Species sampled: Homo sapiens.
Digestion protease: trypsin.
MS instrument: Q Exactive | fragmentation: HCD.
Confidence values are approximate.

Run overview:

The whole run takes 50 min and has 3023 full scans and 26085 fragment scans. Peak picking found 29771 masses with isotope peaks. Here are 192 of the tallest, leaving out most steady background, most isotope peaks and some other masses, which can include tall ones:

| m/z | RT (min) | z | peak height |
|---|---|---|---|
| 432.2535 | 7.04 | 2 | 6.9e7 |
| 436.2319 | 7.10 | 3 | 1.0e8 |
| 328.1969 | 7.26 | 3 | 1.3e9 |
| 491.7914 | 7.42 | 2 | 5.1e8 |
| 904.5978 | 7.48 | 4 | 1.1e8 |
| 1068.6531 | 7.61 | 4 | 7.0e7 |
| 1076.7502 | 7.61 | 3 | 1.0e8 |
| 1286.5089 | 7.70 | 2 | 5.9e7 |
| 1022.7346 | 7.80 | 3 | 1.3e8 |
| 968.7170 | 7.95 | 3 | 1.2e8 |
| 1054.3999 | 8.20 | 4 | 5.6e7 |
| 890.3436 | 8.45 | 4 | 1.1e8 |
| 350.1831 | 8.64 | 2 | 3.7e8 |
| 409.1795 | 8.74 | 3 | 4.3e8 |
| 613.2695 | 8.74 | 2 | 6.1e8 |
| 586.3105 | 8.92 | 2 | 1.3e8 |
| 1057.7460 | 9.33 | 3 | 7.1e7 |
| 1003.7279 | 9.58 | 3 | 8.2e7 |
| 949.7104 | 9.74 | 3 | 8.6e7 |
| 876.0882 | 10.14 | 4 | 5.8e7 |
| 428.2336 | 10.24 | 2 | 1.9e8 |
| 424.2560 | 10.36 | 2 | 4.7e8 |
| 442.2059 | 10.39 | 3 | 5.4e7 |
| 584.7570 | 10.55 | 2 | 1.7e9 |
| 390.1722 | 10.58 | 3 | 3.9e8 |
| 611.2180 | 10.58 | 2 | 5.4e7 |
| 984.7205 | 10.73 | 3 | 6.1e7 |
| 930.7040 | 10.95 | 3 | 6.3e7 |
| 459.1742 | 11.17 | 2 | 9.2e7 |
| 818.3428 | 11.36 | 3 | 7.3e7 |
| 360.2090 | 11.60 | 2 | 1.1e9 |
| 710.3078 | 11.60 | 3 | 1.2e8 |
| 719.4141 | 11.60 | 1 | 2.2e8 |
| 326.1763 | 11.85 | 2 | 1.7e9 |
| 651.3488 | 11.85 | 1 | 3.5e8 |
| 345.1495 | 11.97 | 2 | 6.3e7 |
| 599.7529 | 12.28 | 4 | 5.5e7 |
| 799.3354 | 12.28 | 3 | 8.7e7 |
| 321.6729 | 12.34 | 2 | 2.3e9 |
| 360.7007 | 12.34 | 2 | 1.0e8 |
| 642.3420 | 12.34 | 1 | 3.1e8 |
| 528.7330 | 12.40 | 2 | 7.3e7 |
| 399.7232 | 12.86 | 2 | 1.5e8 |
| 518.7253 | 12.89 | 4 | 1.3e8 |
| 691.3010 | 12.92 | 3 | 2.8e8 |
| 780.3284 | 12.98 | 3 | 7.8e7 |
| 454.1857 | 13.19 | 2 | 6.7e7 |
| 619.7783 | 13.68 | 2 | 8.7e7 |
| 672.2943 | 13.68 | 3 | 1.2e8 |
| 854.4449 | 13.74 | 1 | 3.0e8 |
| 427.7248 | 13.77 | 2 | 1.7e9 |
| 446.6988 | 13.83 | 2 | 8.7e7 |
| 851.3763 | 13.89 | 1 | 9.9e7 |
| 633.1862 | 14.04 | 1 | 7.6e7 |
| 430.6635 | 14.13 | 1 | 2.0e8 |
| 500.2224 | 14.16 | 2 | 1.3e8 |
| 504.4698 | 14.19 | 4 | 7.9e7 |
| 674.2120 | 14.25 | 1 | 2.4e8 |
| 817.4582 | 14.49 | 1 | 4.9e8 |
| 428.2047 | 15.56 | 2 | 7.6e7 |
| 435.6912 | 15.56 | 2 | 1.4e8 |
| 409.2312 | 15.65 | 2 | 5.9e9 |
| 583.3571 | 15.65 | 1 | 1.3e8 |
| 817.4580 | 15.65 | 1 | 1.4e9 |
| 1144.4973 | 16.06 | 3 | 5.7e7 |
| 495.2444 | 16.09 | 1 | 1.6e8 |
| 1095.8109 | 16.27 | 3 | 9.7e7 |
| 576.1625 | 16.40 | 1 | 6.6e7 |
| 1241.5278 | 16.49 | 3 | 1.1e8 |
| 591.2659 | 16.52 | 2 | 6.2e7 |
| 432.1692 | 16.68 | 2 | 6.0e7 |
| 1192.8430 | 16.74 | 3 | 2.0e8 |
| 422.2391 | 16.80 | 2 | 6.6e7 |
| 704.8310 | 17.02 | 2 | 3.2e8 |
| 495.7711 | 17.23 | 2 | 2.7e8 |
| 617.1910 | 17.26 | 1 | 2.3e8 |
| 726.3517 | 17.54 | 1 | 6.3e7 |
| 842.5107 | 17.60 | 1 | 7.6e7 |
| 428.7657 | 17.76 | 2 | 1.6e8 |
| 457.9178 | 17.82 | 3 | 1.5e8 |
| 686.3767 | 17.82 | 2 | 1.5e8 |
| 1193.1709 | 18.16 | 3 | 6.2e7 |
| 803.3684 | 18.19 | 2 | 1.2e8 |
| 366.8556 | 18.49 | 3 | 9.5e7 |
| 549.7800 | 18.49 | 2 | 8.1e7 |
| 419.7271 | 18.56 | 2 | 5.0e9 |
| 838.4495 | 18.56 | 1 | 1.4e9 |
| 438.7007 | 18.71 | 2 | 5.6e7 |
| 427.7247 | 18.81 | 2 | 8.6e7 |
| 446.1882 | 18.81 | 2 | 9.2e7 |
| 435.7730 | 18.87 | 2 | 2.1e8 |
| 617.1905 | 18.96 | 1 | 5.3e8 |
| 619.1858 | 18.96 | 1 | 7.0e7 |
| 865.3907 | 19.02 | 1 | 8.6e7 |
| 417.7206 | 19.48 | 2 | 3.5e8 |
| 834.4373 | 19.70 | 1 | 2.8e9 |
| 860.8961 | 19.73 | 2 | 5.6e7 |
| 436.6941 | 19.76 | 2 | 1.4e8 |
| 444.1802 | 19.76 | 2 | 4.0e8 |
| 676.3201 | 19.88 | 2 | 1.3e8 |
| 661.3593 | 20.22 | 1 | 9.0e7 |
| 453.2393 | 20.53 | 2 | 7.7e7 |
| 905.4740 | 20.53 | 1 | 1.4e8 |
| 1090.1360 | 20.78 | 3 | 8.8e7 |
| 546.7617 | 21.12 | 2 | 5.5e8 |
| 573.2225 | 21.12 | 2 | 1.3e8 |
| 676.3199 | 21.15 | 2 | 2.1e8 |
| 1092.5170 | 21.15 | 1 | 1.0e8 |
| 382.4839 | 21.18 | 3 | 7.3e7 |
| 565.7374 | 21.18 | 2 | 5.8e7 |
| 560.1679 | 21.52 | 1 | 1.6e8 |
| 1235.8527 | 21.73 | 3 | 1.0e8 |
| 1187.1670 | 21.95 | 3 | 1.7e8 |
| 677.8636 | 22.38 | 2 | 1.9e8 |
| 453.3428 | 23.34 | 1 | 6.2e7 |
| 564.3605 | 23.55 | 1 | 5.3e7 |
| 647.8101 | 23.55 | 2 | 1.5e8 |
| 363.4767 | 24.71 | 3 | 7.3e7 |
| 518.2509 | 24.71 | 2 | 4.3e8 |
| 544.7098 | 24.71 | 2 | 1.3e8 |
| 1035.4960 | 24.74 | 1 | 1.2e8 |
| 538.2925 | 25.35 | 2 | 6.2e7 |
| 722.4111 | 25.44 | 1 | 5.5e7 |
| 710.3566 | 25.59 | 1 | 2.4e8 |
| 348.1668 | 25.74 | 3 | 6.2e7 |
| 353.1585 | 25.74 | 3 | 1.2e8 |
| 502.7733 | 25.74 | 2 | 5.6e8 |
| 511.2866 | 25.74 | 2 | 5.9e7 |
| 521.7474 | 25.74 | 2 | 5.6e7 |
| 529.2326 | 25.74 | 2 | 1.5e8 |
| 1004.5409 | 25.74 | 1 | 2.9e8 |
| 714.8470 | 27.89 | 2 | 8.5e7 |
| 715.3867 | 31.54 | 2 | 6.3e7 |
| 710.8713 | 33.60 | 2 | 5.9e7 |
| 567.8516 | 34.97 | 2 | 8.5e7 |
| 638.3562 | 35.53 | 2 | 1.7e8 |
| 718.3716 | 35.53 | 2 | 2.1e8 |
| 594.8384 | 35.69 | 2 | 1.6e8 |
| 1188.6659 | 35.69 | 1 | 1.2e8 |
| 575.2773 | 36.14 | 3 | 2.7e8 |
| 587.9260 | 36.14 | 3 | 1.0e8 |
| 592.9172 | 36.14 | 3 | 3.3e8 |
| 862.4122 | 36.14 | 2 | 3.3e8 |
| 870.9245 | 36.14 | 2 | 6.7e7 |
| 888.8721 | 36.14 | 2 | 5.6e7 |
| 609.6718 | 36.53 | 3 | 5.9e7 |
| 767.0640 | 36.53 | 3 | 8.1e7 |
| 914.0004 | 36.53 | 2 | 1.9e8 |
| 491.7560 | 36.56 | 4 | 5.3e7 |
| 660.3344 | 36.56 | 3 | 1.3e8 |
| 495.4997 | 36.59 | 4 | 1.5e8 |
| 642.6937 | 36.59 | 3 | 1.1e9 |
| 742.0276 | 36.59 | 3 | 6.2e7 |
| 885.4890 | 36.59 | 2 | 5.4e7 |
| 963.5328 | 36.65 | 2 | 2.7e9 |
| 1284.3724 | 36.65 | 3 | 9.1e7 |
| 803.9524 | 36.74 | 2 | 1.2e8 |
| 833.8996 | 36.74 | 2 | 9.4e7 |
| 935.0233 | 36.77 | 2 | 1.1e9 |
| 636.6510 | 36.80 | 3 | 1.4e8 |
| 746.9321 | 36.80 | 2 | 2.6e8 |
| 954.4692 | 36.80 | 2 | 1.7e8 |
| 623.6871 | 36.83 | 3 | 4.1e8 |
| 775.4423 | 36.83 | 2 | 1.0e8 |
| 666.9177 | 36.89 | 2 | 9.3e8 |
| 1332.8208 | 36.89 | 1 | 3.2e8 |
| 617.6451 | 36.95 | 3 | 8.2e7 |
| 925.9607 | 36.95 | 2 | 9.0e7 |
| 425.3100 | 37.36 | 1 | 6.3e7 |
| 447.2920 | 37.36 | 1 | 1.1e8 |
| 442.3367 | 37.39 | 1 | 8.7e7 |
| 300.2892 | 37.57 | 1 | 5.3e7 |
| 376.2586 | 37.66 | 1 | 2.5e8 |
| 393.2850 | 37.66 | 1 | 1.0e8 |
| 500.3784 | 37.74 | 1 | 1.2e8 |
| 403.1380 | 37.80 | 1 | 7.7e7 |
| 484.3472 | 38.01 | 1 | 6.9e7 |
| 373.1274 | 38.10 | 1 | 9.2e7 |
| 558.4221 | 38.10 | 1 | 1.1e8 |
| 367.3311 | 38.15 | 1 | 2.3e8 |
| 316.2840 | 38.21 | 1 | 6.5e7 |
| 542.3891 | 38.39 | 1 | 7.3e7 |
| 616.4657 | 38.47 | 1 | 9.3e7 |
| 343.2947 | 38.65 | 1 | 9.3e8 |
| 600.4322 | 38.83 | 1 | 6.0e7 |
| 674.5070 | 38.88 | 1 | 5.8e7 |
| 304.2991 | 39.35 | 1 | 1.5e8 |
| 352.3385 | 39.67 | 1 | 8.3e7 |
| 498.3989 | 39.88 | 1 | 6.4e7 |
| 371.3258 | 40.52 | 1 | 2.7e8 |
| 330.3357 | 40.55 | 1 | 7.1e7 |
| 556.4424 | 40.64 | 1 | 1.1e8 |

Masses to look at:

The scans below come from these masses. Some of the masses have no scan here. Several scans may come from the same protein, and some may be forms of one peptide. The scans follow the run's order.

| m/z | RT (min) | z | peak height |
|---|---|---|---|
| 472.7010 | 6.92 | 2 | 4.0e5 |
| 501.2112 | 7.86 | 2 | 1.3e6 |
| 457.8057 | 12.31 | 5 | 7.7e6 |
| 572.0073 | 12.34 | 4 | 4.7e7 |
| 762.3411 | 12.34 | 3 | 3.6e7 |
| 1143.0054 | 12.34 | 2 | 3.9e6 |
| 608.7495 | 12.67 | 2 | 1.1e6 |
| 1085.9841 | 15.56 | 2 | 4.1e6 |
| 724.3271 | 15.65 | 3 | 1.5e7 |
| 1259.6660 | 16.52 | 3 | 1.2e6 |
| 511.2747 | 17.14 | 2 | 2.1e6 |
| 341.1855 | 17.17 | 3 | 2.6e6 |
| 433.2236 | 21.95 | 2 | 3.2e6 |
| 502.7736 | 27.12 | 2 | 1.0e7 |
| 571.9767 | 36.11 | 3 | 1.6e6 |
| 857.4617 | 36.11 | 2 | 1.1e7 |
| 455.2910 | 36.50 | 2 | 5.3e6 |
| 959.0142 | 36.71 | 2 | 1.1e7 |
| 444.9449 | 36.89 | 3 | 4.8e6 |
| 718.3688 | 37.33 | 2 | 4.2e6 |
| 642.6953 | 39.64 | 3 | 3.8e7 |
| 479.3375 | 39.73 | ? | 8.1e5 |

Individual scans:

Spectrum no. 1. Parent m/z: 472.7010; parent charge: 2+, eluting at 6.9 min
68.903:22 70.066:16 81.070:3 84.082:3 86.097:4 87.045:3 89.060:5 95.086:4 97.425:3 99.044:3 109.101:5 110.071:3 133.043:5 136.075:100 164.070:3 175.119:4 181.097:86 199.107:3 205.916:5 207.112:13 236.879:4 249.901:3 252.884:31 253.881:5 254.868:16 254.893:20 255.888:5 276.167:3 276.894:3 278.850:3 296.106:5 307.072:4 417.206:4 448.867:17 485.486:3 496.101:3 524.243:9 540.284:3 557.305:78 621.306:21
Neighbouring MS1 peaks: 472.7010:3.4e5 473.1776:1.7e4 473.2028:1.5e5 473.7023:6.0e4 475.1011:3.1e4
Assignments: y1 +R at 175.119, y2 +T at 276.167, y4 +TM[+15.9949] at 524.243, y5 +P at 621.306, y5-CH4SO at 557.305, a2 at 296.106, imm P at 70.066, imm C(cam) at 133.043, imm Y at 136.075
Likeliest peptide: YC[+57.0215]PTM[+15.9949]TR - 0.65
Protein: Choriogonadotropin subunit beta variant 2 (CGB2, Q6NT52) (or a close relative), if the peptide is right

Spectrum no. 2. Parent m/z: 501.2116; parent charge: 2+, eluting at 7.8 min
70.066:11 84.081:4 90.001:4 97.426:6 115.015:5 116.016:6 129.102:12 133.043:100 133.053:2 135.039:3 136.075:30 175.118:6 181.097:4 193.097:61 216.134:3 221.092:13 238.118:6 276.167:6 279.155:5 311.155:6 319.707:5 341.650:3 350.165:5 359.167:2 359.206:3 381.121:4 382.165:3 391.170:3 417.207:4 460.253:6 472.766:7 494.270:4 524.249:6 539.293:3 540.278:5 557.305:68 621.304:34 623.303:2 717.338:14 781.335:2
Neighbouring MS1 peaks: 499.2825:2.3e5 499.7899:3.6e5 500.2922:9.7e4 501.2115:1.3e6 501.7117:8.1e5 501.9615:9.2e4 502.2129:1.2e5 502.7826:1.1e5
Assignments: y1 +R at 175.118, y2 +T at 276.167, y4 +TM[+15.9949] at 524.249, y5 +P at 621.304, y5^2 at 311.155, y6 +C[+57.0215] at 781.335, y6^2 at 391.170, b2 +GY at 221.092, b3 +C[+57.0215] at 381.121, y3-CH4SO at 359.206, y4-CH4SO at 460.253, y5-CH4SO at 557.305, y5-CH4SO^2 at 279.155, y6-CH4SO at 717.338, y6-H2O^2 at 382.165, a2 at 193.097, imm P at 70.066, imm C(cam) at 133.043, imm Y at 136.075
Likeliest peptide: GYC[+57.0215]PTM[+15.9949]TR - 0.98
Protein: Choriogonadotropin subunit beta variant 2 (CGB2, Q6NT52) (or a close relative)

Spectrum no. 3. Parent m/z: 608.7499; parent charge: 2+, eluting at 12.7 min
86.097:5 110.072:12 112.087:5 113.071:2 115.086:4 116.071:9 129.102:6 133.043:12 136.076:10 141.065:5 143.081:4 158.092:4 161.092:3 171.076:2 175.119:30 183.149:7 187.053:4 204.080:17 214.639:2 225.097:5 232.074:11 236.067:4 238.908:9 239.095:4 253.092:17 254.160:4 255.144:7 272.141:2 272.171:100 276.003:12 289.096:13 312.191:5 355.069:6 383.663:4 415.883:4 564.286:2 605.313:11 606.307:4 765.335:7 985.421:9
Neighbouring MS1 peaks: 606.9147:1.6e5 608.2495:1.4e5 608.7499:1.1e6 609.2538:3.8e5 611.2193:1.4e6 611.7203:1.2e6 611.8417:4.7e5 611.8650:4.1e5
Assignments: y1 +R at 175.119, y5 at 605.313, y6 +C[+57.0215] at 765.335, y8 +GY at 985.421, b2 +C[+57.0215]A at 232.074, b3 +G at 289.096, y1-NH3 at 158.092, a1 at 133.043, a2 at 204.080, imm R-NH3 at 112.087, imm Y at 136.076
Likeliest peptide: C[+57.0215]AGYC[+57.0215]PTMTR - 0.99
Protein: Choriogonadotropin subunit beta variant 2 (CGB2, Q6NT52) (or a close relative)

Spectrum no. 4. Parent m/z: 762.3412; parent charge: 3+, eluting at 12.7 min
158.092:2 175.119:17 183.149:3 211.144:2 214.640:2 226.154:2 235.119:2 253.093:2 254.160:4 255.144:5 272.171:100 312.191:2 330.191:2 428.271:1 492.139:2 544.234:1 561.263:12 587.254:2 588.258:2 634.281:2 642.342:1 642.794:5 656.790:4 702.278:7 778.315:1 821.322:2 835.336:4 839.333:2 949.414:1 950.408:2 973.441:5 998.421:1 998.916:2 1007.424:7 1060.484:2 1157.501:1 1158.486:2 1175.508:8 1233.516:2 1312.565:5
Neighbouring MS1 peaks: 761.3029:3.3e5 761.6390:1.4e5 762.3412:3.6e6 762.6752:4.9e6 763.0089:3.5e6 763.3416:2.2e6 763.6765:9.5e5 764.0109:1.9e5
Assignments: y1 +R at 175.119, y2 +P at 272.171, y8 at 973.441, b5 at 561.263, b7 +C[+57.0215]G at 778.315, b8 +G at 835.336, b10 +PK at 1060.484, b11 +D at 1175.508, b11^2 at 588.258, b12 +H at 1312.565, b12^2 at 656.790, b18^2 at 1007.424, y1-NH3 at 158.092, y2-H2O at 254.160, y2-NH3 at 255.144, b5-NH3 at 544.234, b11-H2O at 1157.501, b11-NH3 at 1158.486, b18-H2O^2 at 998.421, b18-NH3^2 at 998.916, int. PL-CO at 183.149, int. PL at 211.144, int. PK at 226.154, int. HP at 235.119, int. DH at 253.093, int. PLT at 312.191, int. TC[+57.0215]DD at 492.139, int. PLTC[+57.0215]D at 587.254, int. PLTC[+57.0215]DD at 702.278
Likeliest peptide: RSTTDC[+57.0215]GGPKDHPLTC[+57.0215]DDPR - 0.90
Protein: Choriogonadotropin subunit beta variant 2 (CGB2, Q6NT52) (or a close relative)

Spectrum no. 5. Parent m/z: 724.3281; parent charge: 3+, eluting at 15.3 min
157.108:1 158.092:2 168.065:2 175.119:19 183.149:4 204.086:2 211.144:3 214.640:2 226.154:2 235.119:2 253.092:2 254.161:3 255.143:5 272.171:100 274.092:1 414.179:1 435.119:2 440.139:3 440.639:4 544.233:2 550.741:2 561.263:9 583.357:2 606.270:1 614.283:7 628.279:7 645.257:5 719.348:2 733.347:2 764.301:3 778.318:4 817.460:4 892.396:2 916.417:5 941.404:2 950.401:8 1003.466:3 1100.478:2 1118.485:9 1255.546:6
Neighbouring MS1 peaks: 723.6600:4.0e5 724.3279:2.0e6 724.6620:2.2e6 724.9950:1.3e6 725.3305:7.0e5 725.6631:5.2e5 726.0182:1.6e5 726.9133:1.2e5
Against scan 4, this peptide measures about 114.04 Da lighter. Recurring here: scan 4's b5, y1 and y2. Shifted by that mass, divided by the ion's charge: scan 4's b18^2 to 950.401.
Assignments: y1 +R at 175.119, y2 +P at 272.171, y8 at 916.417, b5 at 561.263, b8 +CGG at 778.318, b10 +PK at 1003.466, b11 +D at 1118.485, b12 +H at 1255.546, b12^2 at 628.279, b14^2 +PL at 733.347, b18^2 at 950.401, y1-H2O at 157.108, y1-NH3 at 158.092, y2-H2O at 254.161, y2-NH3 at 255.143, b5-NH3 at 544.233, b11-H2O at 1100.478, b11-H2O^2 at 550.741, b18-H2O^2 at 941.404, int. PL-CO at 183.149, int. PL at 211.144, int. PK at 226.154, int. HP at 235.119, int. DH at 253.092, int. TCDD at 435.119, int. PLTCDD at 645.257
Likeliest peptide: RSTTDCGGPKDHPLTCDDPR - 0.90
Protein: Choriogonadotropin subunit beta variant 2 (CGB2, Q6NT52) (or a close relative)

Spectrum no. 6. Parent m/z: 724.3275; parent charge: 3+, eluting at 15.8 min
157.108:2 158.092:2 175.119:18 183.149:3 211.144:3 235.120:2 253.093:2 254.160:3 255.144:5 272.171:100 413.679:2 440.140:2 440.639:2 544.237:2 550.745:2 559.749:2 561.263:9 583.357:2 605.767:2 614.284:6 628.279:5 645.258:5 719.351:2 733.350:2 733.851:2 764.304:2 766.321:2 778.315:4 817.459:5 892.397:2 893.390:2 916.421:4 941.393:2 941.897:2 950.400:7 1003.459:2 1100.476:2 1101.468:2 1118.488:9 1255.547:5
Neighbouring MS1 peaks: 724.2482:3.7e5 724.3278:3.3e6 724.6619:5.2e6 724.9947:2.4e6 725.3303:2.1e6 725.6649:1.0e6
Same precursor as scan 5. Shared peaks include scan 5's b11, b12, b12^2, b14^2, b18^2, y1, y2 and y8.
Assignments: y1 +R at 175.119, y2 +P at 272.171, y8 at 916.421, b5 at 561.263, b8 +CGG at 778.315, b10 +PK at 1003.459, b11 +D at 1118.488, b11^2 at 559.749, b12 +H at 1255.547, b12^2 at 628.279, b14^2 +PL at 733.350, b18^2 at 950.400, y1-H2O at 157.108, y1-NH3 at 158.092, y2-H2O at 254.160, y2-NH3 at 255.144, b5-NH3 at 544.237, b11-H2O at 1100.476, b11-NH3 at 1101.468, b11-H2O^2 at 550.745, b18-H2O^2 at 941.393, b18-NH3^2 at 941.897, int. PL-CO at 183.149, int. PL at 211.144, int. HP at 235.120, int. DH at 253.093, int. PLTCDD at 645.258, b14^2 isotope at 733.851
Likeliest peptide: RSTTDCGGPKDHPLTCDDPR - 0.90
Protein: Choriogonadotropin subunit beta variant 2 (CGB2, Q6NT52) (or a close relative)

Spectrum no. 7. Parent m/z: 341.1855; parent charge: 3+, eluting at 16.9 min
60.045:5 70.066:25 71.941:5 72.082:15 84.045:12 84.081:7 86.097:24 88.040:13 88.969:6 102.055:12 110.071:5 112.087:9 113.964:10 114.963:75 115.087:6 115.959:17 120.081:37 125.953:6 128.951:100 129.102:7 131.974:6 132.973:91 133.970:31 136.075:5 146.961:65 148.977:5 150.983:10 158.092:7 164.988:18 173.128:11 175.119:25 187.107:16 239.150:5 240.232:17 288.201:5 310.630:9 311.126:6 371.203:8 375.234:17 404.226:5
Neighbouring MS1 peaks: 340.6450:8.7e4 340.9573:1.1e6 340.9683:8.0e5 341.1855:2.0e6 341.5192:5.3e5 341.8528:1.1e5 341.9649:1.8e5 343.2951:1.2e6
Assignments: y1 +R at 175.119, y2 +I at 288.201, y3 +S at 375.234, y6^2 +RFE at 404.226, b3 +DVR at 371.203, y1-NH3 at 158.092, a1 at 88.040, a2 at 187.107, imm S at 60.045, imm V at 72.082, imm E-H2O at 84.045, imm L/I at 86.097, imm E at 102.055, imm R-NH3 at 112.087, imm F at 120.081
Likeliest peptide: DVRFESIR - 0.98
Protein: Choriogonadotropin subunit beta variant 2 (CGB2, Q6NT52) (or a close relative)

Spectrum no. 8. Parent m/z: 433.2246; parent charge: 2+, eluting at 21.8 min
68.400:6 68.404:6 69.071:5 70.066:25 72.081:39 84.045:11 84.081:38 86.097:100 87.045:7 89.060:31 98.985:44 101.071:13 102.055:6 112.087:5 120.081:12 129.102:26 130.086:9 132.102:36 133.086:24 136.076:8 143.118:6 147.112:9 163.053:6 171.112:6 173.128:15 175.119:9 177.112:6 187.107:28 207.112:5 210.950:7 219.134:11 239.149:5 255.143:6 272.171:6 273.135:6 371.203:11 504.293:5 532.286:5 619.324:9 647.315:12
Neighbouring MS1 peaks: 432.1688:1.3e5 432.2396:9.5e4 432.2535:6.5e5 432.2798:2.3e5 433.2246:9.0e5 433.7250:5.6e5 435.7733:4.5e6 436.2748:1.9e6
Assignments: none made
Likeliest peptide: not identified

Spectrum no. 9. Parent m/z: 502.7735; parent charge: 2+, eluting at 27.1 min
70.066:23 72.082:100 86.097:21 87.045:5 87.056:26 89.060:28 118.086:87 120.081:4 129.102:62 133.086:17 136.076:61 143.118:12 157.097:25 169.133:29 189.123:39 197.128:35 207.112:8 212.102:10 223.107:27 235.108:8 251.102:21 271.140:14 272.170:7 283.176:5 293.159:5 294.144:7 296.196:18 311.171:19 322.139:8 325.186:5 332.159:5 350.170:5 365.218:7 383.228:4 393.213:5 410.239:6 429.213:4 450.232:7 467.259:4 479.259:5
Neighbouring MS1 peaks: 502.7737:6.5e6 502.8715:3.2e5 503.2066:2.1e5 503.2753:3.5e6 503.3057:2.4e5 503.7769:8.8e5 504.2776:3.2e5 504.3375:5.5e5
Assignments: y1 +V at 118.086, y2 +A at 189.123, b2 +GV at 157.097, b3 +N at 271.140, b5 +PV at 467.259, b5-NH3 at 450.232, a2 at 129.102, int. PV-CO at 169.133, int. PV at 197.128, int. YA-CO at 207.112, int. NP at 212.102, int. SY-CO at 223.107, int. YA at 235.108, int. SY at 251.102, int. PVV at 296.196, int. VNP at 311.171, int. SYA at 322.139, int. VSY-H2O at 332.159, int. VSY at 350.170, int. PVVS at 383.228, int. VNPV at 410.239, imm P at 70.066, imm V at 72.082, imm N at 87.056, imm Y at 136.076
Likeliest peptide: GVNPVVSYAV - 0.99
Protein: Choriogonadotropin subunit beta variant 2 (CGB2, Q6NT52) (or a close relative)

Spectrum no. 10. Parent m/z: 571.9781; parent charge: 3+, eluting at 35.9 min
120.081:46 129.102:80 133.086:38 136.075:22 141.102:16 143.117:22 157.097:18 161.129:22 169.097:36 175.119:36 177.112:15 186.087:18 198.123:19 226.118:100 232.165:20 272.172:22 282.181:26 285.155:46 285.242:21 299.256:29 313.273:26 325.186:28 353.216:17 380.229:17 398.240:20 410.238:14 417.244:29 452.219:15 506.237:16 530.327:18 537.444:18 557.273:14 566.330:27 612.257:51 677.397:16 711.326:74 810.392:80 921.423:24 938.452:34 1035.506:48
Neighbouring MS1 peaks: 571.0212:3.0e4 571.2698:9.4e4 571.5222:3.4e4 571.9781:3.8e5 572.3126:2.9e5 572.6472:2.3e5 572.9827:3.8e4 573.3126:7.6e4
Assignments: y1 +R at 175.119, y3 +NY at 452.219, y4 +C[+57.0215] at 612.257, y5 +V at 711.326, y6 +V at 810.392, y7 +Q at 938.452, y8 +P at 1035.506, b2 +QG at 186.087, b3 +V at 285.155, b4 +L at 398.240, b6 +PA at 566.330, y7-NH3 at 921.423, b4-H2O at 380.229, int. GV-CO at 129.102, int. PA-CO at 141.102, int. GV at 157.097, int. PA at 169.097, int. PQ-CO at 198.123, int. PQ at 226.118, int. LPA at 282.181, int. PQV at 325.186, int. ALPQ at 410.238, imm Y at 136.075
Likeliest peptide: QGVLPALPQVVC[+57.0215]NYR - 0.99
Protein: Choriogonadotropin subunit beta variant 2 (CGB2, Q6NT52) (or a close relative)

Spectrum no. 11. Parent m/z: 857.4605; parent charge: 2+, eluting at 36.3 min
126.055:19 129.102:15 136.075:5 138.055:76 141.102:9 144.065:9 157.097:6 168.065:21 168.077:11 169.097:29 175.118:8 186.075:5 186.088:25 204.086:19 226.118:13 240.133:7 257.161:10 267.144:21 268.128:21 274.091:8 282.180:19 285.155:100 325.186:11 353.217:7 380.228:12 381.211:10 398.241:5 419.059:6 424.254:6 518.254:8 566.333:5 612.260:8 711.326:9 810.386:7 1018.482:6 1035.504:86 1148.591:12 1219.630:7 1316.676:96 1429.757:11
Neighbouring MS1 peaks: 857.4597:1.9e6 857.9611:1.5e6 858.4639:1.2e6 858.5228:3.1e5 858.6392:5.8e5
Same neutral mass as scan 10, in a different charge state and at about the same time. The peaks in common include that scan's b3, b4, b6, y1, y4, y5, y6 and y8.
Assignments: y1 +R at 175.118, y4 +C[+57.0215]NY at 612.260, y5 +V at 711.326, y6 +V at 810.386, y8 +PQ at 1035.504, y8^2 at 518.254, y9 +L at 1148.591, y10 +A at 1219.630, y11 +P at 1316.676, y12 +L at 1429.757, b2 +QG at 186.088, b3 +V at 285.155, b4 +L at 398.241, b6 +PA at 566.333, y8-NH3 at 1018.482, b2-H2O at 168.077, b3-H2O at 267.144, b3-NH3 at 268.128, b4-H2O at 380.228, b4-NH3 at 381.211, a3 at 257.161, int. GV-CO at 129.102, int. PA-CO at 141.102, int. GV at 157.097, int. PA at 169.097, int. PQ at 226.118, int. LPA at 282.180, int. PQV at 325.186, int. PQVV at 424.254, imm Y at 136.075
Likeliest peptide: QGVLPALPQVVC[+57.0215]NYR - 0.99
Protein: Choriogonadotropin subunit beta variant 2 (CGB2, Q6NT52) (or a close relative)

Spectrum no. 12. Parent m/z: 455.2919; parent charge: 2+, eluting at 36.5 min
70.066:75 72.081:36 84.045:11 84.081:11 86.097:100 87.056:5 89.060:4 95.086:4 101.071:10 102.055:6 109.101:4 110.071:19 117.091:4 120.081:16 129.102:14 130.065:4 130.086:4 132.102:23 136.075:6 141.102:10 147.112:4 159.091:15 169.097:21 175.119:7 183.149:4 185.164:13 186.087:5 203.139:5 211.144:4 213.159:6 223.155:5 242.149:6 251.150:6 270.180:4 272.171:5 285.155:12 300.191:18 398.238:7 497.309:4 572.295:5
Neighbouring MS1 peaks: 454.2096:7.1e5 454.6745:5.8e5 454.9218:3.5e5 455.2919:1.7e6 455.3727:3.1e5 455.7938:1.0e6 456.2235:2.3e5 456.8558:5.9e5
Assignments: y1 +L at 132.102, y2 +A at 203.139, y3 +P at 300.191, b2 +VL at 213.159, b4 +QG at 398.238, b5 +V at 497.309, a2 at 185.164, int. PA-CO at 141.102, int. PA at 169.097, int. LP-CO at 183.149, int. QG at 186.087, int. LP at 211.144, int. LQ at 242.149, int. GVL at 270.180, int. QGV at 285.155, imm P at 70.066, imm V at 72.081, imm Q-NH3 at 84.045, imm L/I at 86.097, imm Q at 101.071
Likeliest peptide: VLQGVLPAL - 0.99
Protein: Choriogonadotropin subunit beta variant 2 (CGB2, Q6NT52) (or a close relative)

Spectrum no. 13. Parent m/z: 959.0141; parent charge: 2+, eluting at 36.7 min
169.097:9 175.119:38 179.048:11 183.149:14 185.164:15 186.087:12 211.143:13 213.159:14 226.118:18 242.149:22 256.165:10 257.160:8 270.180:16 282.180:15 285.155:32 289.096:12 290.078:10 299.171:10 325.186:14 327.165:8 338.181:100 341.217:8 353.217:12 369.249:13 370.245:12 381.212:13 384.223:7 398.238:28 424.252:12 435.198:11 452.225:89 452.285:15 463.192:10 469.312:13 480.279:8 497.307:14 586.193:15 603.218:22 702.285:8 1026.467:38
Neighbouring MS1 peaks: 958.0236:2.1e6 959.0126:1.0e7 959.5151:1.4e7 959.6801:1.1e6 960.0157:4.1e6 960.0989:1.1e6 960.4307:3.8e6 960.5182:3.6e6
Compared with scan 12, the neutral mass is about 1007.44 Da heavier. The peaks in common include scan 12's b2, b4 and b5.
Assignments: y1 +R at 175.119, y2 +Y at 338.181, y3 +N at 452.225, y4 +C[+47.9847] at 603.218, y5 +V at 702.285, y8 +PQV at 1026.467, b2 +VL at 213.159, b3 +Q at 341.217, b4 +G at 398.238, b5 +V at 497.307, y3-NH3 at 435.198, y4-NH3 at 586.193, b4-NH3 at 381.212, b5-NH3 at 480.279, a2 at 185.164, a4 at 370.245, a5 at 469.312, int. PA at 169.097, int. LP-CO at 183.149, int. QG at 186.087, int. LP at 211.143, int. PQ at 226.118, int. LQ at 242.149, int. GVL at 270.180, int. LPA at 282.180, int. QGV at 285.155, int. LQG at 299.171, int. PQV at 325.186, int. PQVV at 424.252
Likeliest peptide: VLQGVLPALPQVVC[+47.9847]NYR - 0.90
Protein: Choriogonadotropin subunit beta variant 2 (CGB2, Q6NT52) (or a close relative)

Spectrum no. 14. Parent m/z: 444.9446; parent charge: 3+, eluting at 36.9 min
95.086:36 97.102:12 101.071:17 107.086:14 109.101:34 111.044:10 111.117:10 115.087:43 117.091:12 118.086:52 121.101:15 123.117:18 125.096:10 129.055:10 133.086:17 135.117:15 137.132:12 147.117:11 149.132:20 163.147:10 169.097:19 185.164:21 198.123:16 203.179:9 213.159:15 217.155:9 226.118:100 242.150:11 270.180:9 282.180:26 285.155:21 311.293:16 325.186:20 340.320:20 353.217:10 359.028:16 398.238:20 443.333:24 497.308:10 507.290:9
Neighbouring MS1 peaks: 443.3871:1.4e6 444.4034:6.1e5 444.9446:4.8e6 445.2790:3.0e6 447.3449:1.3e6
Relative to scan 12, this peptide measures about 423.24 Da heavier. Recurring here: scan 12's b2, b4 and b5.
Assignments: y1 +V at 118.086, y2 +V at 217.155, b2 +VL at 213.159, b4 +QG at 398.238, b5 +V at 497.308, a2 at 185.164, imm Q at 101.071
Likeliest peptide: VLQGVLPALPQVV - 0.75
Protein: Choriogonadotropin subunit beta variant 2 (CGB2, Q6NT52) (or a close relative), if the peptide is right

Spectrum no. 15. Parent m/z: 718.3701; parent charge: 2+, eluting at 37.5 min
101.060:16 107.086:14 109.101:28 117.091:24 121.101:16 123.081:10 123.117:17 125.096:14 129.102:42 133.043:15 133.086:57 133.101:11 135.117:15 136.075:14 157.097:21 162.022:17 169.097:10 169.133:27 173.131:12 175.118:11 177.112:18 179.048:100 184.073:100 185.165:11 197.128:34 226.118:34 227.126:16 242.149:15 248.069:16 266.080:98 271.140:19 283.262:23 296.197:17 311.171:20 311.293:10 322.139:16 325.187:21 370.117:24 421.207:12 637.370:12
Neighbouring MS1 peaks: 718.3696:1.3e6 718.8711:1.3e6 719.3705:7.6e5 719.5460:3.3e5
Assignments: y1 +C[+57.0215] at 179.048, y2 +S at 266.080, b2 +GV at 157.097, b3 +N at 271.140, y2-H2O at 248.069, a2 at 129.102, int. AVA at 242.149, int. PVV at 296.197, int. VNP at 311.171, int. SYA at 322.139, int. VSYA at 421.207, imm C(cam) at 133.043, imm Y at 136.075
Likeliest peptide: GVNPVVSYAVALSC[+57.0215] - 0.60
Protein: Choriogonadotropin subunit beta variant 2 (CGB2, Q6NT52) (or a close relative), if the peptide is right

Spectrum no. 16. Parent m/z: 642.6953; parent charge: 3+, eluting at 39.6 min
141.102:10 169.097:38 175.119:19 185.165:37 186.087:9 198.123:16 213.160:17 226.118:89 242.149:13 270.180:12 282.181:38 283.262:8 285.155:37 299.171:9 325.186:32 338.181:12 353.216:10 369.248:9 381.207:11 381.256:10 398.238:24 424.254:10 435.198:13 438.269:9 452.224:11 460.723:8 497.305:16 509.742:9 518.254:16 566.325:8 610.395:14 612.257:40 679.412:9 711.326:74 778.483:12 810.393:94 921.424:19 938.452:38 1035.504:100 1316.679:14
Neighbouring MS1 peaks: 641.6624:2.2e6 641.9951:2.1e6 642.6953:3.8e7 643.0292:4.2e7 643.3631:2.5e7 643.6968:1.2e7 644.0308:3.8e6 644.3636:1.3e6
Relative to scan 13, the neutral mass is about 9.05 Da heavier. The peaks in common include that scan's b2, b4, b5, y1, y2 and y3. Moved by the same mass: scan 13's y4 to 612.257, y5 to 711.326, y8 to 1035.504.
Assignments: y1 +R at 175.119, y2 +Y at 338.181, y3 +N at 452.224, y4 +C[+57.0215] at 612.257, y5 +V at 711.326, y6 +V at 810.393, y7 +Q at 938.452, y8 +P at 1035.504, y8^2 at 518.254, y11 +PAL at 1316.679, b2 +VL at 213.160, b4 +QG at 398.238, b5 +V at 497.305, b6 +L at 610.395, b8 +PA at 778.483, y3-NH3 at 435.198, y7-NH3 at 921.424, y8-NH3^2 at 509.742, b4-NH3 at 381.207, a2 at 185.165, int. PA-CO at 141.102, int. PA at 169.097, int. QG at 186.087, int. PQ-CO at 198.123, int. PQ at 226.118, int. LQ at 242.149, int. GVL at 270.180, int. LPA at 282.181, int. QGV at 285.155, int. LQG at 299.171, int. PQV at 325.186, int. PQVV at 424.254, int. LPQV at 438.269
Likeliest peptide: VLQGVLPALPQVVC[+57.0215]NYR - 0.99
Protein: Choriogonadotropin subunit beta variant 2 (CGB2, Q6NT52) (or a close relative)

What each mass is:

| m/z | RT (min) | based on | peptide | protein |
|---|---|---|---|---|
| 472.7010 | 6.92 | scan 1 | YC[+57.0215]PTM[+15.9949]TR (uncertain) | CGB2 (or a close relative), if the peptide is right |
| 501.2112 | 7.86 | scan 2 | GYC[+57.0215]PTM[+15.9949]TR | CGB2 (or a close relative) |
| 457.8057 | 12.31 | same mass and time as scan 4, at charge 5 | RSTTDC[+57.0215]GGPKDHPLTC[+57.0215]DDPR | CGB2 (or a close relative) |
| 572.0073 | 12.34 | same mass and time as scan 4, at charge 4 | RSTTDC[+57.0215]GGPKDHPLTC[+57.0215]DDPR | CGB2 (or a close relative) |
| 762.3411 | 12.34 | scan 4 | RSTTDC[+57.0215]GGPKDHPLTC[+57.0215]DDPR | CGB2 (or a close relative) |
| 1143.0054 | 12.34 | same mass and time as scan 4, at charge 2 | RSTTDC[+57.0215]GGPKDHPLTC[+57.0215]DDPR | CGB2 (or a close relative) |
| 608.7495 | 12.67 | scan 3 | C[+57.0215]AGYC[+57.0215]PTMTR | CGB2 (or a close relative) |
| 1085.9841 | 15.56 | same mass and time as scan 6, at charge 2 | RSTTDCGGPKDHPLTCDDPR | CGB2 (or a close relative) |
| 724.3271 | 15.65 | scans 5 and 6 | RSTTDCGGPKDHPLTCDDPR | CGB2 (or a close relative) |
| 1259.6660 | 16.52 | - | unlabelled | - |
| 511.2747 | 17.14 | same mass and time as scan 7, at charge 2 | DVRFESIR | CGB2 (or a close relative) |
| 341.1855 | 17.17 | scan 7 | DVRFESIR | CGB2 (or a close relative) |
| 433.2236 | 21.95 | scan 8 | unlabelled | - |
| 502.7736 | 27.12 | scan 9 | GVNPVVSYAV | CGB2 (or a close relative) |
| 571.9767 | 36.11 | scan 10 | QGVLPALPQVVC[+57.0215]NYR | CGB2 (or a close relative) |
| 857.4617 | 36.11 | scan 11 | QGVLPALPQVVC[+57.0215]NYR | CGB2 (or a close relative) |
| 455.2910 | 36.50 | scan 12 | VLQGVLPAL | CGB2 (or a close relative) |
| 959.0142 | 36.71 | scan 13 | VLQGVLPALPQVVC[+47.9847]NYR | CGB2 (or a close relative) |
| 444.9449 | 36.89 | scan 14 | VLQGVLPALPQVV (uncertain) | CGB2 (or a close relative), if the peptide is right |
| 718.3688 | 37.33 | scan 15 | GVNPVVSYAVALSC[+57.0215] (uncertain) | CGB2 (or a close relative), if the peptide is right |
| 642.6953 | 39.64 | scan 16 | VLQGVLPALPQVVC[+57.0215]NYR | CGB2 (or a close relative) |
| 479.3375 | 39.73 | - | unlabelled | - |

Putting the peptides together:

- Scans 2, 3, 4, 5, 6, 7, 9, 10, 11, 12, 13 and 16: 8 peptides of Choriogonadotropin subunit beta variant 2 (CGB2, Q6NT52). These scans cover residues 52-86, 93-102 and 113-132 of its 163 residues. Each could also come from a close relative. Scans 1, 14 and 15 may belong here too.